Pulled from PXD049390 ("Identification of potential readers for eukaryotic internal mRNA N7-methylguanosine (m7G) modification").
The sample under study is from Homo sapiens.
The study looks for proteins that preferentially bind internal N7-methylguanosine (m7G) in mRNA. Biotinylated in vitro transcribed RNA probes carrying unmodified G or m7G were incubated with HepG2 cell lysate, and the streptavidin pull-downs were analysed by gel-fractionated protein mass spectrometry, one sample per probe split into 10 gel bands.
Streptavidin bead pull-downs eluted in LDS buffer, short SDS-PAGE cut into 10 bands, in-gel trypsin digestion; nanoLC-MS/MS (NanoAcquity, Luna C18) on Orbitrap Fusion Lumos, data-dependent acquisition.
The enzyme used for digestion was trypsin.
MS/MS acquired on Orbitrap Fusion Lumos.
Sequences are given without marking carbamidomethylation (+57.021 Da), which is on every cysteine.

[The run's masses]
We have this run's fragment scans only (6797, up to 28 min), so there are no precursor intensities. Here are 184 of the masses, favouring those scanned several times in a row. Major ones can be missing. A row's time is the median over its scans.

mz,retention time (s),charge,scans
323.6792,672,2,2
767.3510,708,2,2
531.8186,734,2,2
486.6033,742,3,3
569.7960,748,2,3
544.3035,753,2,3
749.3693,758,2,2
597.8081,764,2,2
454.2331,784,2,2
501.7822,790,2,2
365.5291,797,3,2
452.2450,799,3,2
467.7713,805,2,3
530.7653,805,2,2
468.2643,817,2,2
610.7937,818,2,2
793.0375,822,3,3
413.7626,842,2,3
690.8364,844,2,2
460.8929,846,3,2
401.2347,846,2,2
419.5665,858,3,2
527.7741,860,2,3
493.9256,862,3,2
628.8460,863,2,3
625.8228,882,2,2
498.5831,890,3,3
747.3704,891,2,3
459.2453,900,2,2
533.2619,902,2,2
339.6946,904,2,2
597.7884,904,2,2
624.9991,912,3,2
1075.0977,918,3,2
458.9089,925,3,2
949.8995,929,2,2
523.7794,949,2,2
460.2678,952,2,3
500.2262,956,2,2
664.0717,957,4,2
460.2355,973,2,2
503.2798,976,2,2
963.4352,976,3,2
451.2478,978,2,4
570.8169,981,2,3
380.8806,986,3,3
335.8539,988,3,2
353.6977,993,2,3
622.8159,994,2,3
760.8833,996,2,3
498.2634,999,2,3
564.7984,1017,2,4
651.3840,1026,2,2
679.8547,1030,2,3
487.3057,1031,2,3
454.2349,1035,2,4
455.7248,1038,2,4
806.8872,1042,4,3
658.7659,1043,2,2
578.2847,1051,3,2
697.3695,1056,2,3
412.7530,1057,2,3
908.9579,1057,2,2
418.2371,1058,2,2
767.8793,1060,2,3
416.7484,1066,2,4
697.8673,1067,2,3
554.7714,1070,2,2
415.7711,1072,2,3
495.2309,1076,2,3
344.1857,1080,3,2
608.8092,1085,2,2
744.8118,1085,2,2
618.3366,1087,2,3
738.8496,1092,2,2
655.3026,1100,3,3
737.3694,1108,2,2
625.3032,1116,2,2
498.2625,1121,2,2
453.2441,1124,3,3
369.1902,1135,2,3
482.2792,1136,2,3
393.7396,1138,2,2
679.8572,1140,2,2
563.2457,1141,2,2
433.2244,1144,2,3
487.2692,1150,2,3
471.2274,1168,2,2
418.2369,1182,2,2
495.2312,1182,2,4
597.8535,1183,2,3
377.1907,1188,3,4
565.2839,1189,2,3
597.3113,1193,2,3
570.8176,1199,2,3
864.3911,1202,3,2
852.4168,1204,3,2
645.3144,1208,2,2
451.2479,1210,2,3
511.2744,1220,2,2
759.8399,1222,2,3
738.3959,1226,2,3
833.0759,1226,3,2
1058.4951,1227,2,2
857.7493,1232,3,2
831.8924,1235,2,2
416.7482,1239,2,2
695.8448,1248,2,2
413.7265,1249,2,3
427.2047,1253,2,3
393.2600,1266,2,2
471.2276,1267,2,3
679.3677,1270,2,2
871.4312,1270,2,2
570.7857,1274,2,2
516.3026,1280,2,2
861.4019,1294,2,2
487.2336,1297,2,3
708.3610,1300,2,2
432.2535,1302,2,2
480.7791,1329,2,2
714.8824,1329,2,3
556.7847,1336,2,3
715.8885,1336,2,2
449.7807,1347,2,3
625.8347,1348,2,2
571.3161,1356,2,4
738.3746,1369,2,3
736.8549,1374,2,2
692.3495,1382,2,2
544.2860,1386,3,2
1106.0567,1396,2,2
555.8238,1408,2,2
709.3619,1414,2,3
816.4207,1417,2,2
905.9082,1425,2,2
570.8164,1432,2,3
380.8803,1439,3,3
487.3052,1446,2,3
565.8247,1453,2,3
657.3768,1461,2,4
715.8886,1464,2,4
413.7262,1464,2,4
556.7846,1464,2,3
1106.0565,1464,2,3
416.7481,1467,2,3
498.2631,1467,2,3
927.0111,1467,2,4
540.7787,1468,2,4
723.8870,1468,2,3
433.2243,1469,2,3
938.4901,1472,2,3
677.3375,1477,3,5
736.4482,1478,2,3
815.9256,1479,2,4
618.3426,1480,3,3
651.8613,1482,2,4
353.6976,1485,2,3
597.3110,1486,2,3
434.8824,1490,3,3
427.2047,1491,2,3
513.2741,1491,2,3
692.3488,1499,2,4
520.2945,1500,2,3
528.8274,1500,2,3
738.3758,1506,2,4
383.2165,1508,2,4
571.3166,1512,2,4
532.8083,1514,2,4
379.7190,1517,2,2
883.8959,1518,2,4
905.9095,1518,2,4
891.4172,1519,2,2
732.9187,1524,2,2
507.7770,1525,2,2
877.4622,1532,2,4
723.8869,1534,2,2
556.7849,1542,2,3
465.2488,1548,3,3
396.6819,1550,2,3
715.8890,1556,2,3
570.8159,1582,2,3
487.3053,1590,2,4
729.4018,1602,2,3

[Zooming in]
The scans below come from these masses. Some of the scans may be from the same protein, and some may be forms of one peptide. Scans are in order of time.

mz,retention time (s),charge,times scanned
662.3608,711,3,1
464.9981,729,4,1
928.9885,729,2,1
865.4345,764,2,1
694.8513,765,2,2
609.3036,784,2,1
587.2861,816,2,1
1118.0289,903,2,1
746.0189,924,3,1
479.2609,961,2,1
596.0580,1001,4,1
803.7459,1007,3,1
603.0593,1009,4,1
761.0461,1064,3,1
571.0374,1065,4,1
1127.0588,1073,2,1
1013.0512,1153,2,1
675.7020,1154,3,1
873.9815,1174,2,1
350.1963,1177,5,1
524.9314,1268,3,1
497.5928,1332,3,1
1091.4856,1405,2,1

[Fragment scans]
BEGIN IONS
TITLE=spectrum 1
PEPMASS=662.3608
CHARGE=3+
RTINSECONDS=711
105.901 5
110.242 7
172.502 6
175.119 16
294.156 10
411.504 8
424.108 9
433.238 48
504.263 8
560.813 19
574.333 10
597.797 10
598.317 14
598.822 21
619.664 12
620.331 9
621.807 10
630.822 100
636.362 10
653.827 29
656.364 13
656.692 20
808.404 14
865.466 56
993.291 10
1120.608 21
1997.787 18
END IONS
Candidate peptides:
  KKIHQEGDALPGHSKPSR [fairly high, 90%]
Protein: Lysine-rich nucleolar protein 1 (KNOP1, Q1ED39)
Matched peaks: 175.119 -> y1 | 433.238 -> y8++ | 504.263 -> b9++ | 560.813 -> b10++ | 574.333 -> y5 | 619.664 -> y17+++ | 656.364 -> precursor-H2O+++ | 656.692 -> precursor-NH3+++ | 808.404 -> y15++ | 865.466 -> y8 | 1120.608 -> b10

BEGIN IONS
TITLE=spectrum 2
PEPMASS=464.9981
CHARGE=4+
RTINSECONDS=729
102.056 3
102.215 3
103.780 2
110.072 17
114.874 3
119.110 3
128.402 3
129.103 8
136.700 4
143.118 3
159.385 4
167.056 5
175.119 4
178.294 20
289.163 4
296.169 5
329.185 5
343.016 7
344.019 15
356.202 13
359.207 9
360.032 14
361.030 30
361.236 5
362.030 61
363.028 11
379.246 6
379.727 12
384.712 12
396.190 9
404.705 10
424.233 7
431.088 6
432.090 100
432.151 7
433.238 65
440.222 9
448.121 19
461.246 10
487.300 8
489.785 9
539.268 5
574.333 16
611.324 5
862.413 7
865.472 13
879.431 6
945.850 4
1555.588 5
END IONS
Relative to scan 1, this peptide measures about 128.10 Da lighter. Shared peaks include scan 1's y1, y5, y8 and y8++. Shifted by that mass, divided by the ion's charge: that scan's b9++ to 440.222 (b8++ here).
Candidate peptides:
  KIHQEGDALPGHSKPSR [high, 99%]
Protein: Lysine-rich nucleolar protein 1 (KNOP1, Q1ED39)
Matched peaks: 102.056 -> E immonium | 110.072 -> H immonium | 175.119 -> y1 | 289.163 -> y8+++ | 356.202 -> y6++ | 359.207 -> y3 | 361.236 -> b3-H2O | 379.246 -> b3 | 384.712 -> y7++ | 396.190 -> b7-NH3++ | 404.705 -> b7++ | 424.233 -> y8-H2O++ | 433.238 -> y8++ | 440.222 -> b8++ | 487.300 -> y4 | 489.785 -> y9++ | 539.268 -> y15+++ | 574.333 -> y5 | 611.324 -> y12++ | 862.413 -> b8-NH3 | 865.472 -> y8 | 879.431 -> b8

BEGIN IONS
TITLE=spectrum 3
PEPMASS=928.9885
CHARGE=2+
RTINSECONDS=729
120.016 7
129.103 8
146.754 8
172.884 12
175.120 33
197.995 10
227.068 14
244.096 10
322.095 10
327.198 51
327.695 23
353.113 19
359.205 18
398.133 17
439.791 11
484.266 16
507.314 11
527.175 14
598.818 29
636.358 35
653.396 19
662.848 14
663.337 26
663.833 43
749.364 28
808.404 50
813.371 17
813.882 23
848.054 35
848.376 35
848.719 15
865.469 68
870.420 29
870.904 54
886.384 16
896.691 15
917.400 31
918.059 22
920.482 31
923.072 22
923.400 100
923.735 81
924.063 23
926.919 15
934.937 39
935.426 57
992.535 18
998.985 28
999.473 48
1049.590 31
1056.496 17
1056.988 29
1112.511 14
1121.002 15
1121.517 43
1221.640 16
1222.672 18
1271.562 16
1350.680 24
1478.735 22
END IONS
Same neutral mass as scan 2, in a different charge state and at about the same time. Shared peaks include scan 2's y1, y3 and y8.
Candidate peptides:
  KIHQEGDALPGHSKPSR [fairly high, 90%]
Protein: Lysine-rich nucleolar protein 1 (KNOP1, Q1ED39)
Matched peaks: 175.120 -> y1 | 244.096 -> internal-GDA | 359.205 -> y3 | 507.314 -> b4 | 636.358 -> b5 | 808.404 -> b7 | 865.469 -> y8 | 920.482 -> precursor-NH3++ | 992.535 -> b9 | 1049.590 -> y10 | 1221.640 -> y12 | 1350.680 -> y13 | 1478.735 -> y14

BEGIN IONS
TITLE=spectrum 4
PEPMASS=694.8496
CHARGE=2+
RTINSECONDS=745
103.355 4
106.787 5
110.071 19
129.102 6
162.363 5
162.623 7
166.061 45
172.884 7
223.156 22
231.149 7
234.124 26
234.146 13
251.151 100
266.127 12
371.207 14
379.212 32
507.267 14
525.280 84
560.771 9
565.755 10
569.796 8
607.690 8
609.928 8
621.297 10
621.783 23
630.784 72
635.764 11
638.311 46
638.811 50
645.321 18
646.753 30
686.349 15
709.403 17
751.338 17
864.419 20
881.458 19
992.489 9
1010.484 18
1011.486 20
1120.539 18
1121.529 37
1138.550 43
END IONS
Candidate peptides:
  IHQEGDALPGHSK [high, 99%]
Protein: Lysine-rich nucleolar protein 1 (KNOP1, Q1ED39)
Matched peaks: 110.071 -> H immonium | 129.102 -> y1-H2O | 223.156 -> a2 | 234.146 -> y2 | 251.151 -> b2 | 266.127 -> internal-HQ | 371.207 -> y3 | 379.212 -> b3 | 507.267 -> y5-H2O | 525.280 -> y5 | 560.771 -> y11-H2O++ | 638.311 -> y12++ | 638.811 -> y12++ 13C | 686.349 -> precursor-NH3++ | 709.403 -> y7 | 751.338 -> b7 | 864.419 -> b8 | 881.458 -> y9 | 992.489 -> y10-H2O | 1010.484 -> y10 | 1011.486 -> y10 13C | 1120.539 -> y11-H2O | 1121.529 -> y11-NH3 | 1138.550 -> y11

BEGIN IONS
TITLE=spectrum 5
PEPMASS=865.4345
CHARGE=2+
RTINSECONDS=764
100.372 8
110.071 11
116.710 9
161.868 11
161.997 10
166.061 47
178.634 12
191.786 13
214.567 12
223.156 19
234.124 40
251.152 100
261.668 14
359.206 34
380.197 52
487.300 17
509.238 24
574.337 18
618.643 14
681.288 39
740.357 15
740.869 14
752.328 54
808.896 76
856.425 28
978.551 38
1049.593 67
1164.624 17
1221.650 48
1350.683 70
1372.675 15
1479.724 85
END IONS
Compared with scan 3, the neutral mass is about 127.11 Da lighter. Shared peaks include that scan's y3, y10, y12 and y13. Shifted by that mass: scan 3's b4 to 380.197 (b3 here), b5 to 509.238 (b4 here), b7 to 681.288 (b6 here).
Candidate peptides:
  IHQ[Deamidated]EGDALPGHSKPSR [high, 98%]
Protein: Lysine-rich nucleolar protein 1 (KNOP1, Q1ED39)
Matched peaks: 110.071 -> H immonium | 223.156 -> a2 | 251.152 -> b2 | 359.206 -> y3 | 380.197 -> b3 | 487.300 -> y4 | 509.238 -> b4 | 574.337 -> y5 | 681.288 -> b6 | 740.357 -> y14++ | 752.328 -> b7 | 808.896 -> y15++ | 856.425 -> precursor-H2O++ | 978.551 -> y9 | 1049.593 -> y10 | 1164.624 -> y11 | 1221.650 -> y12 | 1350.683 -> y13 | 1479.724 -> y14

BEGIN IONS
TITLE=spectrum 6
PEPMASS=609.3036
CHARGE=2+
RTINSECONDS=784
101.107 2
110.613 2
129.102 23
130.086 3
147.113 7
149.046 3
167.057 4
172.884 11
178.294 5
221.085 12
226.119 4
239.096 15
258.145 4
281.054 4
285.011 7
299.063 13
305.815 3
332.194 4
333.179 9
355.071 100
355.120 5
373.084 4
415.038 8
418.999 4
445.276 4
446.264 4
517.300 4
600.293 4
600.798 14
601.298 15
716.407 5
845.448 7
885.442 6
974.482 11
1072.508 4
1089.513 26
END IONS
Candidate peptides:
  KDEEQAALGQ[Deamidated]K [fairly high, 95%]
Protein: Lysine-rich nucleolar protein 1 (KNOP1, Q1ED39)
Matched peaks: 101.107 -> a1 | 129.102 -> y1-H2O | 130.086 -> y1-NH3 | 147.113 -> y1 | 226.119 -> b2-H2O | 258.145 -> y2-H2O | 333.179 -> y3 | 446.264 -> y4 | 517.300 -> y5 | 600.293 -> precursor-H2O++ | 600.798 -> precursor-NH3++ | 601.298 -> precursor-NH3++ 13C | 716.407 -> y7 | 845.448 -> y8 | 885.442 -> b8 | 974.482 -> y9 | 1089.513 -> y10

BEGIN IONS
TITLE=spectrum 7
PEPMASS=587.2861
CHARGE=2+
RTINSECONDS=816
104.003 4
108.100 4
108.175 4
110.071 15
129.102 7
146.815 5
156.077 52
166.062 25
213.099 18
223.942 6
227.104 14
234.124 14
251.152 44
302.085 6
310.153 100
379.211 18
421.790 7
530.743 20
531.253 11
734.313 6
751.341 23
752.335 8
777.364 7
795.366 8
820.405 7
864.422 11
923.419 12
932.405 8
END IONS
Compared with scan 4, this peptide measures about 215.13 Da lighter. The peaks in common include scan 4's b2, b3, b7 and b8. Shifted by that mass, divided by the ion's charge: that scan's y3 to 156.077 (y1 here), y5 to 310.153 (y3 here), y10 to 795.366 (y8 here), y11 to 923.419 (y9 here), y12++ to 530.743 (y10++ here).
Candidate peptides:
  IHQEGDALPGH [high, 99%]
Protein: Lysine-rich nucleolar protein 1 (KNOP1, Q1ED39)
Matched peaks: 110.071 -> H immonium | 156.077 -> y1 | 213.099 -> y2 | 251.152 -> b2 | 310.153 -> y3 | 379.211 -> b3 | 530.743 -> y10++ | 734.313 -> b7-NH3 | 751.341 -> b7 | 777.364 -> y8-H2O | 795.366 -> y8 | 864.422 -> b8 | 923.419 -> y9

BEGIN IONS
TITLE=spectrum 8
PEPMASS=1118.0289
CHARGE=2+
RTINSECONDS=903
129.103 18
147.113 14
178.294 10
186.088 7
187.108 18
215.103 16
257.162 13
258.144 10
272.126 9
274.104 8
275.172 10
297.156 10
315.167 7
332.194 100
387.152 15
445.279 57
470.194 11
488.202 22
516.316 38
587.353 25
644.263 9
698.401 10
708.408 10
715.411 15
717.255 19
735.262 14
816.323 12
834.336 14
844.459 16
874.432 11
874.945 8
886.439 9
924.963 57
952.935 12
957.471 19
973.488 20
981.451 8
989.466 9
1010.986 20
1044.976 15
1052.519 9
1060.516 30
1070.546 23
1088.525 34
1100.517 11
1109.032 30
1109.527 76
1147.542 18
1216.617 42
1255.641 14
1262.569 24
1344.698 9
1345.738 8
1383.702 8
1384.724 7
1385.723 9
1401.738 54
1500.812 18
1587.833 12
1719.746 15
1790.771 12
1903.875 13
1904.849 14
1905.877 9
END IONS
Candidate peptides:
  DVGDTCSVGKKDEEQAALGQK [high, 99%]
Protein: Lysine-rich nucleolar protein 1 (KNOP1, Q1ED39)
Matched peaks: 129.103 -> y1-H2O | 147.113 -> y1 | 186.088 -> internal-GQ | 187.108 -> a2 | 215.103 -> b2 | 257.162 -> y2-H2O | 258.144 -> y2-NH3 | 272.126 -> b3 | 274.104 -> internal-GDT | 275.172 -> y2 | 315.167 -> y3-NH3 | 332.194 -> y3 | 387.152 -> b4 | 445.279 -> y4 | 470.194 -> b5-H2O | 488.202 -> b5 | 516.316 -> y5 | 587.353 -> y6 | 715.411 -> y7 | 717.255 -> b7-H2O | 735.262 -> b7 | 816.323 -> b8-H2O | 834.336 -> b8 | 844.459 -> y8 | 874.432 -> y16++ | 924.963 -> y17++ | 973.488 -> y9 | 1010.986 -> y19++ | 1044.976 -> b20++ | 1060.516 -> y20++ | 1088.525 -> y10 | 1109.032 -> precursor-H2O++ | 1109.527 -> precursor-NH3++ | 1147.542 -> b11 | 1216.617 -> y11 | 1262.569 -> b12 | 1344.698 -> y12 | 1384.724 -> y13-NH3 | 1385.723 -> y13-NH3 13C | 1401.738 -> y13 | 1500.812 -> y14 | 1587.833 -> y15 | 1719.746 -> b16 | 1790.771 -> b17 | 1903.875 -> b18

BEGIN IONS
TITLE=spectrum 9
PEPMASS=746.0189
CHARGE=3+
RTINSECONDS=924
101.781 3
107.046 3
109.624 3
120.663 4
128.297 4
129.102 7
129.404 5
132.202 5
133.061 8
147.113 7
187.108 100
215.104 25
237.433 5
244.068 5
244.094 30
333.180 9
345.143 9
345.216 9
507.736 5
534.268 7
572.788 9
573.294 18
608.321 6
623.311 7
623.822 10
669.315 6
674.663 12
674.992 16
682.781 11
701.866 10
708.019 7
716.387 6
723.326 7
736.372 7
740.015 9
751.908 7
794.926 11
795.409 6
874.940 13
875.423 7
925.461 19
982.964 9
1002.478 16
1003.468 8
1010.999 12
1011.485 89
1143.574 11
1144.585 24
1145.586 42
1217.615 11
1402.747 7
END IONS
Compared with scan 8, this peptide measures about 0.99 Da heavier. The peaks in common include that scan's b2 and y1. Moved by the same mass, divided by the ion's charge: scan 8's y3 to 333.180, y7 to 716.387, y11 to 1217.615, y13 to 1402.747, y16++ to 874.940.
Candidate peptides:
  DVGDTCSVGKKDEEQAALGQ[Deamidated]K [fairly high, 90%]
Protein: Lysine-rich nucleolar protein 1 (KNOP1, Q1ED39)
Matched peaks: 129.102 -> y1-H2O | 147.113 -> y1 | 187.108 -> a2 | 215.104 -> b2 | 333.180 -> y3 | 674.663 -> y19+++ | 674.992 -> y19+++ 13C | 701.866 -> y13++ | 716.387 -> y7 | 740.015 -> precursor-H2O+++ | 794.926 -> y15++ | 874.940 -> y16++ | 925.461 -> y17++ | 982.964 -> y18++ | 1002.478 -> y19-H2O++ | 1011.485 -> y19++ | 1217.615 -> y11 | 1402.747 -> y13

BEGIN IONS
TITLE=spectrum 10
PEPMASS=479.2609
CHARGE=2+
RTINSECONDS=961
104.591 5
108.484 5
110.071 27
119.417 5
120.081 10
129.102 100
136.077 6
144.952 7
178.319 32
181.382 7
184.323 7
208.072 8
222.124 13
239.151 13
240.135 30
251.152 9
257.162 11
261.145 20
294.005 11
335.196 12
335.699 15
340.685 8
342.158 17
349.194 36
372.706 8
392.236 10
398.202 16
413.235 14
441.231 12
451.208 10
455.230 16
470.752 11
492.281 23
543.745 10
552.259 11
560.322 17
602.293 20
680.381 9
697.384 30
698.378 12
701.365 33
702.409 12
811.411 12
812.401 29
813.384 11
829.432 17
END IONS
Candidate peptides:
  KQVFGHLE [high, 99%]
Protein: Lysine-rich nucleolar protein 1 (KNOP1, Q1ED39)
Matched peaks: 110.071 -> H immonium | 120.081 -> F immonium | 239.151 -> b2-H2O | 240.135 -> b2-NH3 | 251.152 -> internal-HL | 257.162 -> b2 | 261.145 -> y2 | 340.685 -> b6-NH3++ | 342.158 -> internal-FGH | 349.194 -> b6++ | 398.202 -> y3 | 455.230 -> y4 | 470.752 -> precursor-NH3++ | 560.322 -> b5 | 602.293 -> y5 | 697.384 -> b6 | 701.365 -> y6 | 811.411 -> y7-H2O | 812.401 -> y7-NH3 | 829.432 -> y7

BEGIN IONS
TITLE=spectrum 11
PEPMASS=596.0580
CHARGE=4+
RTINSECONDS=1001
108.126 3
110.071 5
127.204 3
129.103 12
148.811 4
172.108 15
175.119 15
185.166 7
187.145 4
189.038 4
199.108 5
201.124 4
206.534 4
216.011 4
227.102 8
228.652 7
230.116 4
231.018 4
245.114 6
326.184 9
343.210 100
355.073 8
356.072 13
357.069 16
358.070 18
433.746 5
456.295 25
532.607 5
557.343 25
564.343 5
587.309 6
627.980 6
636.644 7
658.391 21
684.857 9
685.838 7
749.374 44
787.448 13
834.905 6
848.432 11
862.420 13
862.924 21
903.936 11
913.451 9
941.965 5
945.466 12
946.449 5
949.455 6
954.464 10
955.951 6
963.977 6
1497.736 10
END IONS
Candidate peptides:
  KKGVSTLCEEHVEPETTLPAR [high, 99%]
Protein: Lysine-rich nucleolar protein 1 (KNOP1, Q1ED39)
Matched peaks: 110.071 -> H immonium | 129.103 -> b2++ | 172.108 -> y3++ | 175.119 -> y1 | 199.108 -> internal-EP-CO | 227.102 -> internal-EP | 228.652 -> y4++ | 326.184 -> y3-NH3 | 343.210 -> y3 | 433.746 -> y8-H2O++ | 456.295 -> y4 | 557.343 -> y5 | 627.980 -> y16+++ | 658.391 -> y6 | 684.857 -> b12++ | 749.374 -> b13++ | 862.420 -> b15++ | 862.924 -> b15++ 13C | 903.936 -> b16-H2O++ | 954.464 -> b17-H2O++ | 1497.736 -> b13

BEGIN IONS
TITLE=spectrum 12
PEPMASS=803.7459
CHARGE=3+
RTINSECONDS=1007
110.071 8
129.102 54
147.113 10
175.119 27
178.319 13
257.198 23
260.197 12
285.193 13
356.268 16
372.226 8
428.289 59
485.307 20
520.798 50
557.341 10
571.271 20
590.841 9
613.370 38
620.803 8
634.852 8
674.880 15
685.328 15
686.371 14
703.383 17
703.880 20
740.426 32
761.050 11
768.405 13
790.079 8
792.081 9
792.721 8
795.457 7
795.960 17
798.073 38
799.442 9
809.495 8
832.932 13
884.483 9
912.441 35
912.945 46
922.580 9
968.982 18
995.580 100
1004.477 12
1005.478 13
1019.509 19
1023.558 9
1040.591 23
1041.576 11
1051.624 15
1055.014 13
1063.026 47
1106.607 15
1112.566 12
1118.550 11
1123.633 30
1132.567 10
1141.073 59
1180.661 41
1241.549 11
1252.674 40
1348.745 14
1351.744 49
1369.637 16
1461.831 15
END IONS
Candidate peptides:
  KGVSTLCEEHVEPETTLPARR [high, 99%]
Protein: Lysine-rich nucleolar protein 1 (KNOP1, Q1ED39)
Matched peaks: 110.071 -> H immonium | 175.119 -> y1 | 257.198 -> a3 | 285.193 -> b3 | 372.226 -> b4 | 520.798 -> y9++ | 571.271 -> b10++ | 620.803 -> b11++ | 634.852 -> y11++ | 685.328 -> b12++ | 703.383 -> y12++ | 703.880 -> y12++ 13C | 761.050 -> y20+++ | 798.073 -> precursor-NH3+++ | 912.441 -> y15++ | 912.945 -> y15++ 13C | 968.982 -> y16++ | 1004.477 -> b9 | 1005.478 -> b9 13C | 1019.509 -> y17++ | 1023.558 -> y9-NH3 | 1040.591 -> y9 | 1063.026 -> y18++ | 1112.566 -> y19++ | 1132.567 -> y20-NH3++ | 1141.073 -> y20++ | 1369.637 -> b12
Another precursor seems to contribute: KKVEQPVIEEPALK, 2+, precursor 804.47. Ions: 147.113 -> y1 | 260.197 -> y2 | 356.268 -> b3 | 428.289 -> y4 | 485.307 -> b4 | 613.370 -> b5 | 686.371 -> y6 | 809.495 -> b7 | 922.580 -> b8 | 995.580 -> y9 | 1051.624 -> b9 | 1123.633 -> y10 | 1180.661 -> b10 | 1348.745 -> b12 | 1351.744 -> y12 | 1461.831 -> b13

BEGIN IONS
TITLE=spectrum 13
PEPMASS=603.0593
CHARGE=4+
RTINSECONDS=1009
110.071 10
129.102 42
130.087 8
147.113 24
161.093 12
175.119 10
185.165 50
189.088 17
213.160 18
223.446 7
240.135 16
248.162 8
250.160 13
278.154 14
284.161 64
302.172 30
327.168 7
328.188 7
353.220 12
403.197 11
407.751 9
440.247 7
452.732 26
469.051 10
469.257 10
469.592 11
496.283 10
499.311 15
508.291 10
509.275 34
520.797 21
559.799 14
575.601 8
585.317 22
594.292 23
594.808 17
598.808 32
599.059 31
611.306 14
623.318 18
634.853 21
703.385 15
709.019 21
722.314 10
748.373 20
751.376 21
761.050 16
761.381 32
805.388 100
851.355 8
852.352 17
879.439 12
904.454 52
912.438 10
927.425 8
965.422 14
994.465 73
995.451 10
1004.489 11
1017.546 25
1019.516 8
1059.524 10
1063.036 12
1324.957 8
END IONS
The same neutral mass as scan 12, at another charge and at about the same time. Recurring here: that scan's y1, y9++, y11++, y12++, y15++, y17++, y18++ and y20+++.
Candidate peptides:
  KGVSTLCEEHVEPETTLPARR [high, 99%]
Protein: Lysine-rich nucleolar protein 1 (KNOP1, Q1ED39)
Matched peaks: 110.071 -> H immonium | 175.119 -> y1 | 250.160 -> y4++ | 407.751 -> y7++ | 469.257 -> y12+++ | 469.592 -> y12+++ 13C | 499.311 -> y4 | 520.797 -> y9++ | 585.317 -> y10++ | 598.808 -> precursor-NH3++++ | 599.059 -> precursor-NH3++++ 13C | 634.853 -> y11++ | 703.385 -> y12++ | 709.019 -> y18+++ | 761.050 -> y20+++ | 761.381 -> y20+++ 13C | 912.438 -> y15++ | 1004.489 -> b9 | 1019.516 -> y17++ | 1063.036 -> y18++
Another precursor seems to contribute: STLVGHDTFTK, 2+, precursor 603.31. Ions: 147.113 -> y1 | 189.088 -> b2 | 248.162 -> y2 | 302.172 -> b3 | 611.306 -> y5 | 805.388 -> y7 | 904.454 -> y8 | 1017.546 -> y9

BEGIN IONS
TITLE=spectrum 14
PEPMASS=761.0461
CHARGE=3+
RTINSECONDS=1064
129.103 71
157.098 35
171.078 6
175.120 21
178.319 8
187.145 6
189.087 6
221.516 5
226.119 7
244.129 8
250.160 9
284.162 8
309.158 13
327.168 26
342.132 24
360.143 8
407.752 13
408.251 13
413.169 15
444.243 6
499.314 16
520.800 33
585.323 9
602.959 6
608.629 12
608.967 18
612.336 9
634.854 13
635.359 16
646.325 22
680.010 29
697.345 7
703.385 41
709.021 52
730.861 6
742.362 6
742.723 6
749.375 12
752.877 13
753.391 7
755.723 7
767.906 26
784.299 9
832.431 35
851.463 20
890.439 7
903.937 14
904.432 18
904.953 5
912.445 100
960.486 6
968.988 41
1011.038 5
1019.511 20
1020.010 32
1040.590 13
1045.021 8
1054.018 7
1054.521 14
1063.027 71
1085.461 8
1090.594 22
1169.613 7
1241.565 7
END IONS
Relative to scan 13, this peptide measures about 128.09 Da lighter. Recurring here: scan 13's y9++, y10++, y11++, y12++, y15++, y17++, y18++ and y18+++.
Candidate peptides:
  GVSTLCEEHVEPETTLPARR [high, 99%]
Protein: Lysine-rich nucleolar protein 1 (KNOP1, Q1ED39)
Matched peaks: 129.103 -> a2 | 157.098 -> b2 | 171.078 -> internal-ST-H2O | 175.120 -> y1 | 189.087 -> internal-ST | 226.119 -> b3-H2O | 244.129 -> b3 | 250.160 -> y4++ | 327.168 -> b4-H2O | 407.752 -> y7++ | 408.251 -> y7++ 13C | 499.314 -> y4 | 520.800 -> y9++ | 585.323 -> y10++ | 634.854 -> y11++ | 635.359 -> y11++ 13C | 680.010 -> y17+++ | 703.385 -> y12++ | 709.021 -> y18+++ | 767.906 -> y13++ | 832.431 -> y14++ | 903.937 -> y15-NH3++ | 904.432 -> y15-NH3++ 13C | 912.445 -> y15++ | 968.988 -> y16++ | 1019.511 -> y17++ | 1020.010 -> y17++ 13C | 1040.590 -> y9 | 1045.021 -> b19-H2O++ | 1054.018 -> b19++ | 1054.521 -> y18-NH3++ | 1063.027 -> y18++ | 1241.565 -> b11

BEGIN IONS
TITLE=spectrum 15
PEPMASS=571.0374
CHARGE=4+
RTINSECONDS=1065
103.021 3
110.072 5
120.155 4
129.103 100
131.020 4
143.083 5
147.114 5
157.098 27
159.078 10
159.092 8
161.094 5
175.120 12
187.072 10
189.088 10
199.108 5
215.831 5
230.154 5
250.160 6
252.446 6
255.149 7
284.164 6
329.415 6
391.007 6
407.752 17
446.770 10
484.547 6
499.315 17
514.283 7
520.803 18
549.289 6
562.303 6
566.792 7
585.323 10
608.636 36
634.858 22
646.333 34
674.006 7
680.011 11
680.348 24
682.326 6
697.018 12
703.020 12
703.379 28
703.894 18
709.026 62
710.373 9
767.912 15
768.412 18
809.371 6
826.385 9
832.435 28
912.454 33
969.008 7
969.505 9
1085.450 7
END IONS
Same neutral mass as scan 14, in a different charge state and at about the same time. The peaks in common include scan 14's y11++, y12++, y13++, y14++, y15++, y16++, y17+++ and y18+++.
Candidate peptides:
  GVSTLCEEHVEPETTLPARR [high, 99%]
Protein: Lysine-rich nucleolar protein 1 (KNOP1, Q1ED39)
Matched peaks: 110.072 -> H immonium | 129.103 -> a2 | 157.098 -> b2 | 161.094 -> internal-ST-CO | 175.120 -> y1 | 189.088 -> internal-ST | 250.160 -> y4++ | 407.752 -> y7++ | 499.315 -> y4 | 520.803 -> y9++ | 566.792 -> precursor-NH3++++ | 585.323 -> y10++ | 608.636 -> y15+++ | 634.858 -> y11++ | 646.333 -> y16+++ | 680.011 -> y17+++ | 680.348 -> y17+++ 13C | 703.020 -> b19+++ | 703.379 -> y12++ | 709.026 -> y18+++ | 767.912 -> y13++ | 768.412 -> y13++ 13C | 826.385 -> b15-H2O++ | 832.435 -> y14++ | 912.454 -> y15++ | 969.008 -> y16++ | 969.505 -> y16++ 13C

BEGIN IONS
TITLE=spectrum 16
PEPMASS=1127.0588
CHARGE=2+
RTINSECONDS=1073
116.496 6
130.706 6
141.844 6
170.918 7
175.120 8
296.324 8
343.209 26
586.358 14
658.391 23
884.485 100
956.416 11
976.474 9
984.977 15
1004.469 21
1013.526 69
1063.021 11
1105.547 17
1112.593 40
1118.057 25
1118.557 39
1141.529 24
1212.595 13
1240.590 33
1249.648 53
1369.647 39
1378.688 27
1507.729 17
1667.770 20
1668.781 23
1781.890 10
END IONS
Against scan 11, the neutral mass is about 128.10 Da lighter. Recurring here: scan 11's y1, y3 and y6. Shifted by that mass: scan 11's b13 to 1369.647 (b12 here).
Candidate peptides:
  KGVSTLCEEHVEPETTLPAR [high, 99%]
Protein: Lysine-rich nucleolar protein 1 (KNOP1, Q1ED39)
Matched peaks: 175.120 -> y1 | 343.209 -> y3 | 586.358 -> b6 | 658.391 -> y6 | 884.485 -> y8 | 976.474 -> y17-NH3++ | 984.977 -> y17++ | 1004.469 -> b9 | 1013.526 -> y9 | 1063.021 -> y19++ | 1112.593 -> y10 | 1118.057 -> precursor-H2O++ | 1118.557 -> precursor-NH3++ | 1141.529 -> b10 | 1240.590 -> b11 | 1249.648 -> y11 | 1369.647 -> b12 | 1378.688 -> y12 | 1507.729 -> y13 | 1667.770 -> y14 | 1668.781 -> y14 13C

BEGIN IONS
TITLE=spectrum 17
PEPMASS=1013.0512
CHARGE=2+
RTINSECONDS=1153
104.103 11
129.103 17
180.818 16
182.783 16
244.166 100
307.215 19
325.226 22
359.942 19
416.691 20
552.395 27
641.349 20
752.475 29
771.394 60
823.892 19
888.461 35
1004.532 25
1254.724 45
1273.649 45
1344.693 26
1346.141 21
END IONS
Candidate peptides:
  KPVKVEAPEYIPISDDPK [fairly high, 90%]
Protein: Lysine-rich nucleolar protein 1 (KNOP1, Q1ED39)
Matched peaks: 129.103 -> y1-H2O | 244.166 -> y2 | 307.215 -> b3-H2O | 325.226 -> b3 | 552.395 -> b5 | 752.475 -> b7 | 771.394 -> y7 | 1004.532 -> precursor-NH3++ | 1254.724 -> b11 | 1273.649 -> y11 | 1344.693 -> y12

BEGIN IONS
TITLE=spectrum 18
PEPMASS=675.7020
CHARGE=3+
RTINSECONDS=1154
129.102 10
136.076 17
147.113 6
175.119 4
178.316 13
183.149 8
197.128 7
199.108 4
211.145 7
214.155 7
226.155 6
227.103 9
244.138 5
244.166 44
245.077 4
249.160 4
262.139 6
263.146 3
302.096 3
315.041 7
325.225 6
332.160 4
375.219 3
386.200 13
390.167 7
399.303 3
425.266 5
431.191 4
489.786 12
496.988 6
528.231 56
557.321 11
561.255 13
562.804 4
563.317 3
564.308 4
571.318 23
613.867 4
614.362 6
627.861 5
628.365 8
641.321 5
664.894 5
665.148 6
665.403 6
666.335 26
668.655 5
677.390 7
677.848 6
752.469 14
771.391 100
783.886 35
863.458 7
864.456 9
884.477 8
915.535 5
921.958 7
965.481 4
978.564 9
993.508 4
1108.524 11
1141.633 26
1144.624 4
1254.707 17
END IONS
Same neutral mass as scan 17, in a different charge state and at about the same time. The peaks in common include that scan's b3, b7, b11, y2 and y7.
Candidate peptides:
  KPVKVEAPEYIPISDDPK [high, 99%]
Protein: Lysine-rich nucleolar protein 1 (KNOP1, Q1ED39)
Matched peaks: 129.102 -> y1-H2O | 136.076 -> Y immonium | 147.113 -> y1 | 183.149 -> internal-IP-CO | 197.128 -> internal-PV | 199.108 -> internal-PE-CO | 211.145 -> internal-IP | 226.155 -> b2 | 227.103 -> internal-PE | 244.166 -> y2 | 325.225 -> b3 | 386.200 -> y7++ | 390.167 -> internal-PEY | 425.266 -> b8++ | 489.786 -> b9++ | 528.231 -> internal-PISDD | 561.255 -> y5 | 562.804 -> b10-NH3++ | 571.318 -> b10++ | 627.861 -> b11++ | 752.469 -> b7 | 771.391 -> y7 | 884.477 -> y8 | 978.564 -> b9 | 1141.633 -> b10 | 1254.707 -> b11

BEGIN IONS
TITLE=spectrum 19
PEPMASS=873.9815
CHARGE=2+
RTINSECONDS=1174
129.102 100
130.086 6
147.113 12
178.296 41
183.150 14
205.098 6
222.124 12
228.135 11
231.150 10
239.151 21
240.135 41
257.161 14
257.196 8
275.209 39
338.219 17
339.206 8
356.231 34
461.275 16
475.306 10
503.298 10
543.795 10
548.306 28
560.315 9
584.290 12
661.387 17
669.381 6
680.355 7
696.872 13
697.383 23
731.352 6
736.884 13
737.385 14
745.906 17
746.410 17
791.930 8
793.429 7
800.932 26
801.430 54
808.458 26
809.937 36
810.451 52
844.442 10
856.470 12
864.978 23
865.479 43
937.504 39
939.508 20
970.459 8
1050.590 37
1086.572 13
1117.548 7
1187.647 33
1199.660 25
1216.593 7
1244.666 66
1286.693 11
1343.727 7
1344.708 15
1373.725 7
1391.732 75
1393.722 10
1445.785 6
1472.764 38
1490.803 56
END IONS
Compared with scan 10, this peptide measures about 789.44 Da heavier. Recurring here: that scan's b2, b5 and b6. Shifted by that mass: scan 10's y2 to 1050.590 (y9 here), y3 to 1187.647 (y10 here), y4 to 1244.666 (y11 here), y5 to 1391.732 (y12 here), y6 to 1490.803 (y13 here).
Candidate peptides:
  KQVFGHLEFLSGEKK [high, 99%]
Protein: Lysine-rich nucleolar protein 1 (KNOP1, Q1ED39)
Matched peaks: 129.102 -> y1-H2O | 130.086 -> y1-NH3 | 147.113 -> y1 | 205.098 -> internal-FG | 228.135 -> internal-QV | 239.151 -> b2-H2O | 240.135 -> b2-NH3 | 257.161 -> b2 | 257.196 -> y2-H2O | 275.209 -> y2 | 338.219 -> b3-H2O | 339.206 -> b3-NH3 | 356.231 -> b3 | 461.275 -> y4 | 475.306 -> a4 | 503.298 -> b4 | 543.795 -> b9++ | 548.306 -> y5 | 560.315 -> b5 | 661.387 -> y6 | 669.381 -> a6 | 680.355 -> b6-NH3 | 697.383 -> b6 | 736.884 -> b13++ | 737.385 -> y13-NH3++ | 745.906 -> y13++ | 746.410 -> y13++ 13C | 791.930 -> b14-H2O++ | 793.429 -> b7-NH3 | 800.932 -> b14++ | 801.430 -> y14-NH3++ | 808.458 -> y7 | 809.937 -> y14++ | 864.978 -> precursor-H2O++ | 865.479 -> precursor-NH3++ | 937.504 -> y8 | 939.508 -> b8 | 1050.590 -> y9 | 1086.572 -> b9 | 1187.647 -> y10 | 1199.660 -> b10 | 1244.666 -> y11 | 1286.693 -> b11 | 1343.727 -> b12 | 1373.725 -> y12-H2O | 1391.732 -> y12 | 1472.764 -> b13 | 1490.803 -> y13

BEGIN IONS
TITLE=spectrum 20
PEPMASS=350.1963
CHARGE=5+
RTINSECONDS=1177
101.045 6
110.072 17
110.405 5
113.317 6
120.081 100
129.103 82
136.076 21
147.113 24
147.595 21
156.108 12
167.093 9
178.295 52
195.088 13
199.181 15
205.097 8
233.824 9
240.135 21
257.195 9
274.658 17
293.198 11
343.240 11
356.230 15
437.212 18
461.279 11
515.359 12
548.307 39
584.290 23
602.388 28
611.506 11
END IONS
The same neutral mass as scan 19, at another charge and at about the same time. The peaks in common include scan 19's b3, y1, y4 and y5.
Candidate peptides:
  KQVFGHLEFLSGEKK [fairly high, 90%]
Protein: Lysine-rich nucleolar protein 1 (KNOP1, Q1ED39)
Matched peaks: 110.072 -> H immonium | 120.081 -> b2-H2O++ | 129.103 -> y1-H2O | 147.113 -> y1 | 240.135 -> b2-NH3 | 274.658 -> y5++ | 356.230 -> b3 | 461.279 -> y4 | 548.307 -> y5

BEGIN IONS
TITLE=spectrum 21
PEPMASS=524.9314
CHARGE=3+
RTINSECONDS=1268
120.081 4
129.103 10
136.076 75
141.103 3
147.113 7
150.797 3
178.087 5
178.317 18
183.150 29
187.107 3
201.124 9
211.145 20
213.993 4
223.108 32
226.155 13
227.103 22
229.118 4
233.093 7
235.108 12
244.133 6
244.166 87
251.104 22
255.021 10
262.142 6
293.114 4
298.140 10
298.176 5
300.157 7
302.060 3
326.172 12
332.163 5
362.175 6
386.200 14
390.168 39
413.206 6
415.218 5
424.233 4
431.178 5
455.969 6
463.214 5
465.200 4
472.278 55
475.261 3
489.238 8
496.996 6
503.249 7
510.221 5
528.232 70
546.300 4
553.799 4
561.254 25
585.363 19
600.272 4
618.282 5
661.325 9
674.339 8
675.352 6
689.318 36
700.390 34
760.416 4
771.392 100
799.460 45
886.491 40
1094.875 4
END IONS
Relative to scan 18, the neutral mass is about 452.31 Da lighter. Recurring here: that scan's y1, y2, y5, y7 and y7++. Moved by the same mass: that scan's b7 to 300.157 (b3 here), b10 to 689.318 (b6 here).
Candidate peptides:
  VEAPEYIPISDDPK [high, 99%]
Protein: Lysine-rich nucleolar protein 1 (KNOP1, Q1ED39)
Matched peaks: 129.103 -> y1-H2O | 136.076 -> Y immonium | 147.113 -> y1 | 201.124 -> a2 | 226.155 -> y2-H2O | 229.118 -> b2 | 244.166 -> y2 | 298.140 -> internal-EAP | 298.176 -> internal-PIS | 300.157 -> b3 | 386.200 -> y7++ | 390.168 -> internal-PEY | 413.206 -> internal-PISD | 431.178 -> internal-ISDD | 503.249 -> internal-PEYI | 528.232 -> internal-PISDD | 561.254 -> y5 | 661.325 -> a6 | 674.339 -> y6 | 689.318 -> b6 | 771.392 -> y7
Another precursor seems to contribute: YSVDIPLDK, 2+, precursor 525.28. Ions: 251.104 -> b2 | 262.142 -> y2 | 465.200 -> b4 | 472.278 -> y4 | 585.363 -> y5 | 700.390 -> y6 | 799.460 -> y7 | 886.491 -> y8

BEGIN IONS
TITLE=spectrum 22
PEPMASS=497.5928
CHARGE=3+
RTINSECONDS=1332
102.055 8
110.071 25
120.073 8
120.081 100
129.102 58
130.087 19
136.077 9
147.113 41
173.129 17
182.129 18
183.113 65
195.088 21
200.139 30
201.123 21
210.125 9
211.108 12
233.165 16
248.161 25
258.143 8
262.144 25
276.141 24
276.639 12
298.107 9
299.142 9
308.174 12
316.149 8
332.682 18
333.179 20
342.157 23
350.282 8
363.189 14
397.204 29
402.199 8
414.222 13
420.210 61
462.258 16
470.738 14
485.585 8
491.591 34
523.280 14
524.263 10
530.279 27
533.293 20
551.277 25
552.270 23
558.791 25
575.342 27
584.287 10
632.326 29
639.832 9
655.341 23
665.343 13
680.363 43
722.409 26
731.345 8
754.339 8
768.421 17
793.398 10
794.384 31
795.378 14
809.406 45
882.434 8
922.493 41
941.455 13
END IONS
Candidate peptides:
  QVFGHLEFLSGEK [high, 99%]
Protein: Lysine-rich nucleolar protein 1 (KNOP1, Q1ED39)
Matched peaks: 102.055 -> E immonium | 110.071 -> H immonium | 120.081 -> F immonium | 129.102 -> y1-H2O | 130.087 -> y1-NH3 | 147.113 -> y1 | 173.129 -> internal-LS-CO | 183.113 -> internal-LS-H2O | 195.088 -> internal-GH | 200.139 -> a2 | 201.123 -> internal-LS | 210.125 -> b2-H2O | 211.108 -> b2-NH3 | 258.143 -> y2-H2O | 276.141 -> b5-H2O++ | 308.174 -> internal-GHL | 316.149 -> y3-NH3 | 332.682 -> b6-H2O++ | 333.179 -> y3 | 342.157 -> internal-FGH | 397.204 -> b7-H2O++ | 402.199 -> y4-H2O | 420.210 -> y4 | 470.738 -> b8-H2O++ | 491.591 -> precursor-H2O+++ | 530.279 -> y9++ | 533.293 -> y5 | 551.277 -> b5-H2O | 558.791 -> y10++ | 632.326 -> y11++ | 665.343 -> b6-NH3 | 680.363 -> y6 | 793.398 -> b7-H2O | 794.384 -> b7-NH3 | 809.406 -> y7 | 922.493 -> y8 | 941.455 -> b8-NH3
Another precursor seems to contribute: DLKPSNIFLVDTK, 3+, precursor 497.28. Ions: 248.161 -> y2 | 363.189 -> y3 | 462.258 -> y4 | 575.342 -> y5 | 655.341 -> b6 | 722.409 -> y6

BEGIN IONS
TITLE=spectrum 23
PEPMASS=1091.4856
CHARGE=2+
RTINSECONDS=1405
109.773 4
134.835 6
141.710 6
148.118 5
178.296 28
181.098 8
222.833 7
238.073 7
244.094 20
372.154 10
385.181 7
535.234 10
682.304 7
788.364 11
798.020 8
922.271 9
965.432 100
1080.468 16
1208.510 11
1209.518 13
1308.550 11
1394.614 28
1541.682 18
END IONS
Candidate peptides:
  GAQDPTAFSVQDPWFCEAR [fairly high, 90%]
Protein: Lysine-rich nucleolar protein 1 (KNOP1, Q1ED39)
Matched peaks: 244.094 -> internal-QD | 372.154 -> b4 | 535.234 -> y4 | 682.304 -> y5 | 788.364 -> b8 | 965.432 -> y7 | 1080.468 -> y8 | 1208.510 -> y9 | 1209.518 -> y9 13C | 1394.614 -> y11 | 1541.682 -> y12

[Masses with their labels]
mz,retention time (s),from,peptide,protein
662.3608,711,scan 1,KKIHQEGDALPGHSKPSR,KNOP1
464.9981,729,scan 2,KIHQEGDALPGHSKPSR,KNOP1
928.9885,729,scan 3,KIHQEGDALPGHSKPSR,KNOP1
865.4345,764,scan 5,IHQ[Deamidated]EGDALPGHSKPSR,KNOP1
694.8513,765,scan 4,IHQEGDALPGHSK,KNOP1
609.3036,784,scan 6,KDEEQAALGQ[Deamidated]K,KNOP1
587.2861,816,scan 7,IHQEGDALPGH,KNOP1
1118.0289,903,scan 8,DVGDTCSVGKKDEEQAALGQK,KNOP1
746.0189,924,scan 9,DVGDTCSVGKKDEEQAALGQ[Deamidated]K,KNOP1
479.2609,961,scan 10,KQVFGHLE,KNOP1
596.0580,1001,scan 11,KKGVSTLCEEHVEPETTLPAR,KNOP1
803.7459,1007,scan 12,KGVSTLCEEHVEPETTLPARR,KNOP1
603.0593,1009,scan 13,KGVSTLCEEHVEPETTLPARR,KNOP1
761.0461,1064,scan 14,GVSTLCEEHVEPETTLPARR,KNOP1
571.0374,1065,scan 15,GVSTLCEEHVEPETTLPARR,KNOP1
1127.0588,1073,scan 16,KGVSTLCEEHVEPETTLPAR,KNOP1
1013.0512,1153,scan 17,KPVKVEAPEYIPISDDPK,KNOP1
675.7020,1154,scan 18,KPVKVEAPEYIPISDDPK,KNOP1
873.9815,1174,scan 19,KQVFGHLEFLSGEKK,KNOP1
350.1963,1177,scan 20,KQVFGHLEFLSGEKK,KNOP1
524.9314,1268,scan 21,VEAPEYIPISDDPK,KNOP1
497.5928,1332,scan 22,QVFGHLEFLSGEK,KNOP1
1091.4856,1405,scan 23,GAQDPTAFSVQDPWFCEAR,KNOP1

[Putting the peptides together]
- Scans 1, 2, 3, 4, 5, 6, 7, 8, 9, 10, 11, 12, 13, 14, 15, 16, 17, 18, 19, 20, 21, 22 and 23: 17 peptides of Lysine-rich nucleolar protein 1 (KNOP1, Q1ED39). These scans cover residues 71-92, 101-115, 157-175, 179-199, 216-233 and 246-263 of its 458 residues.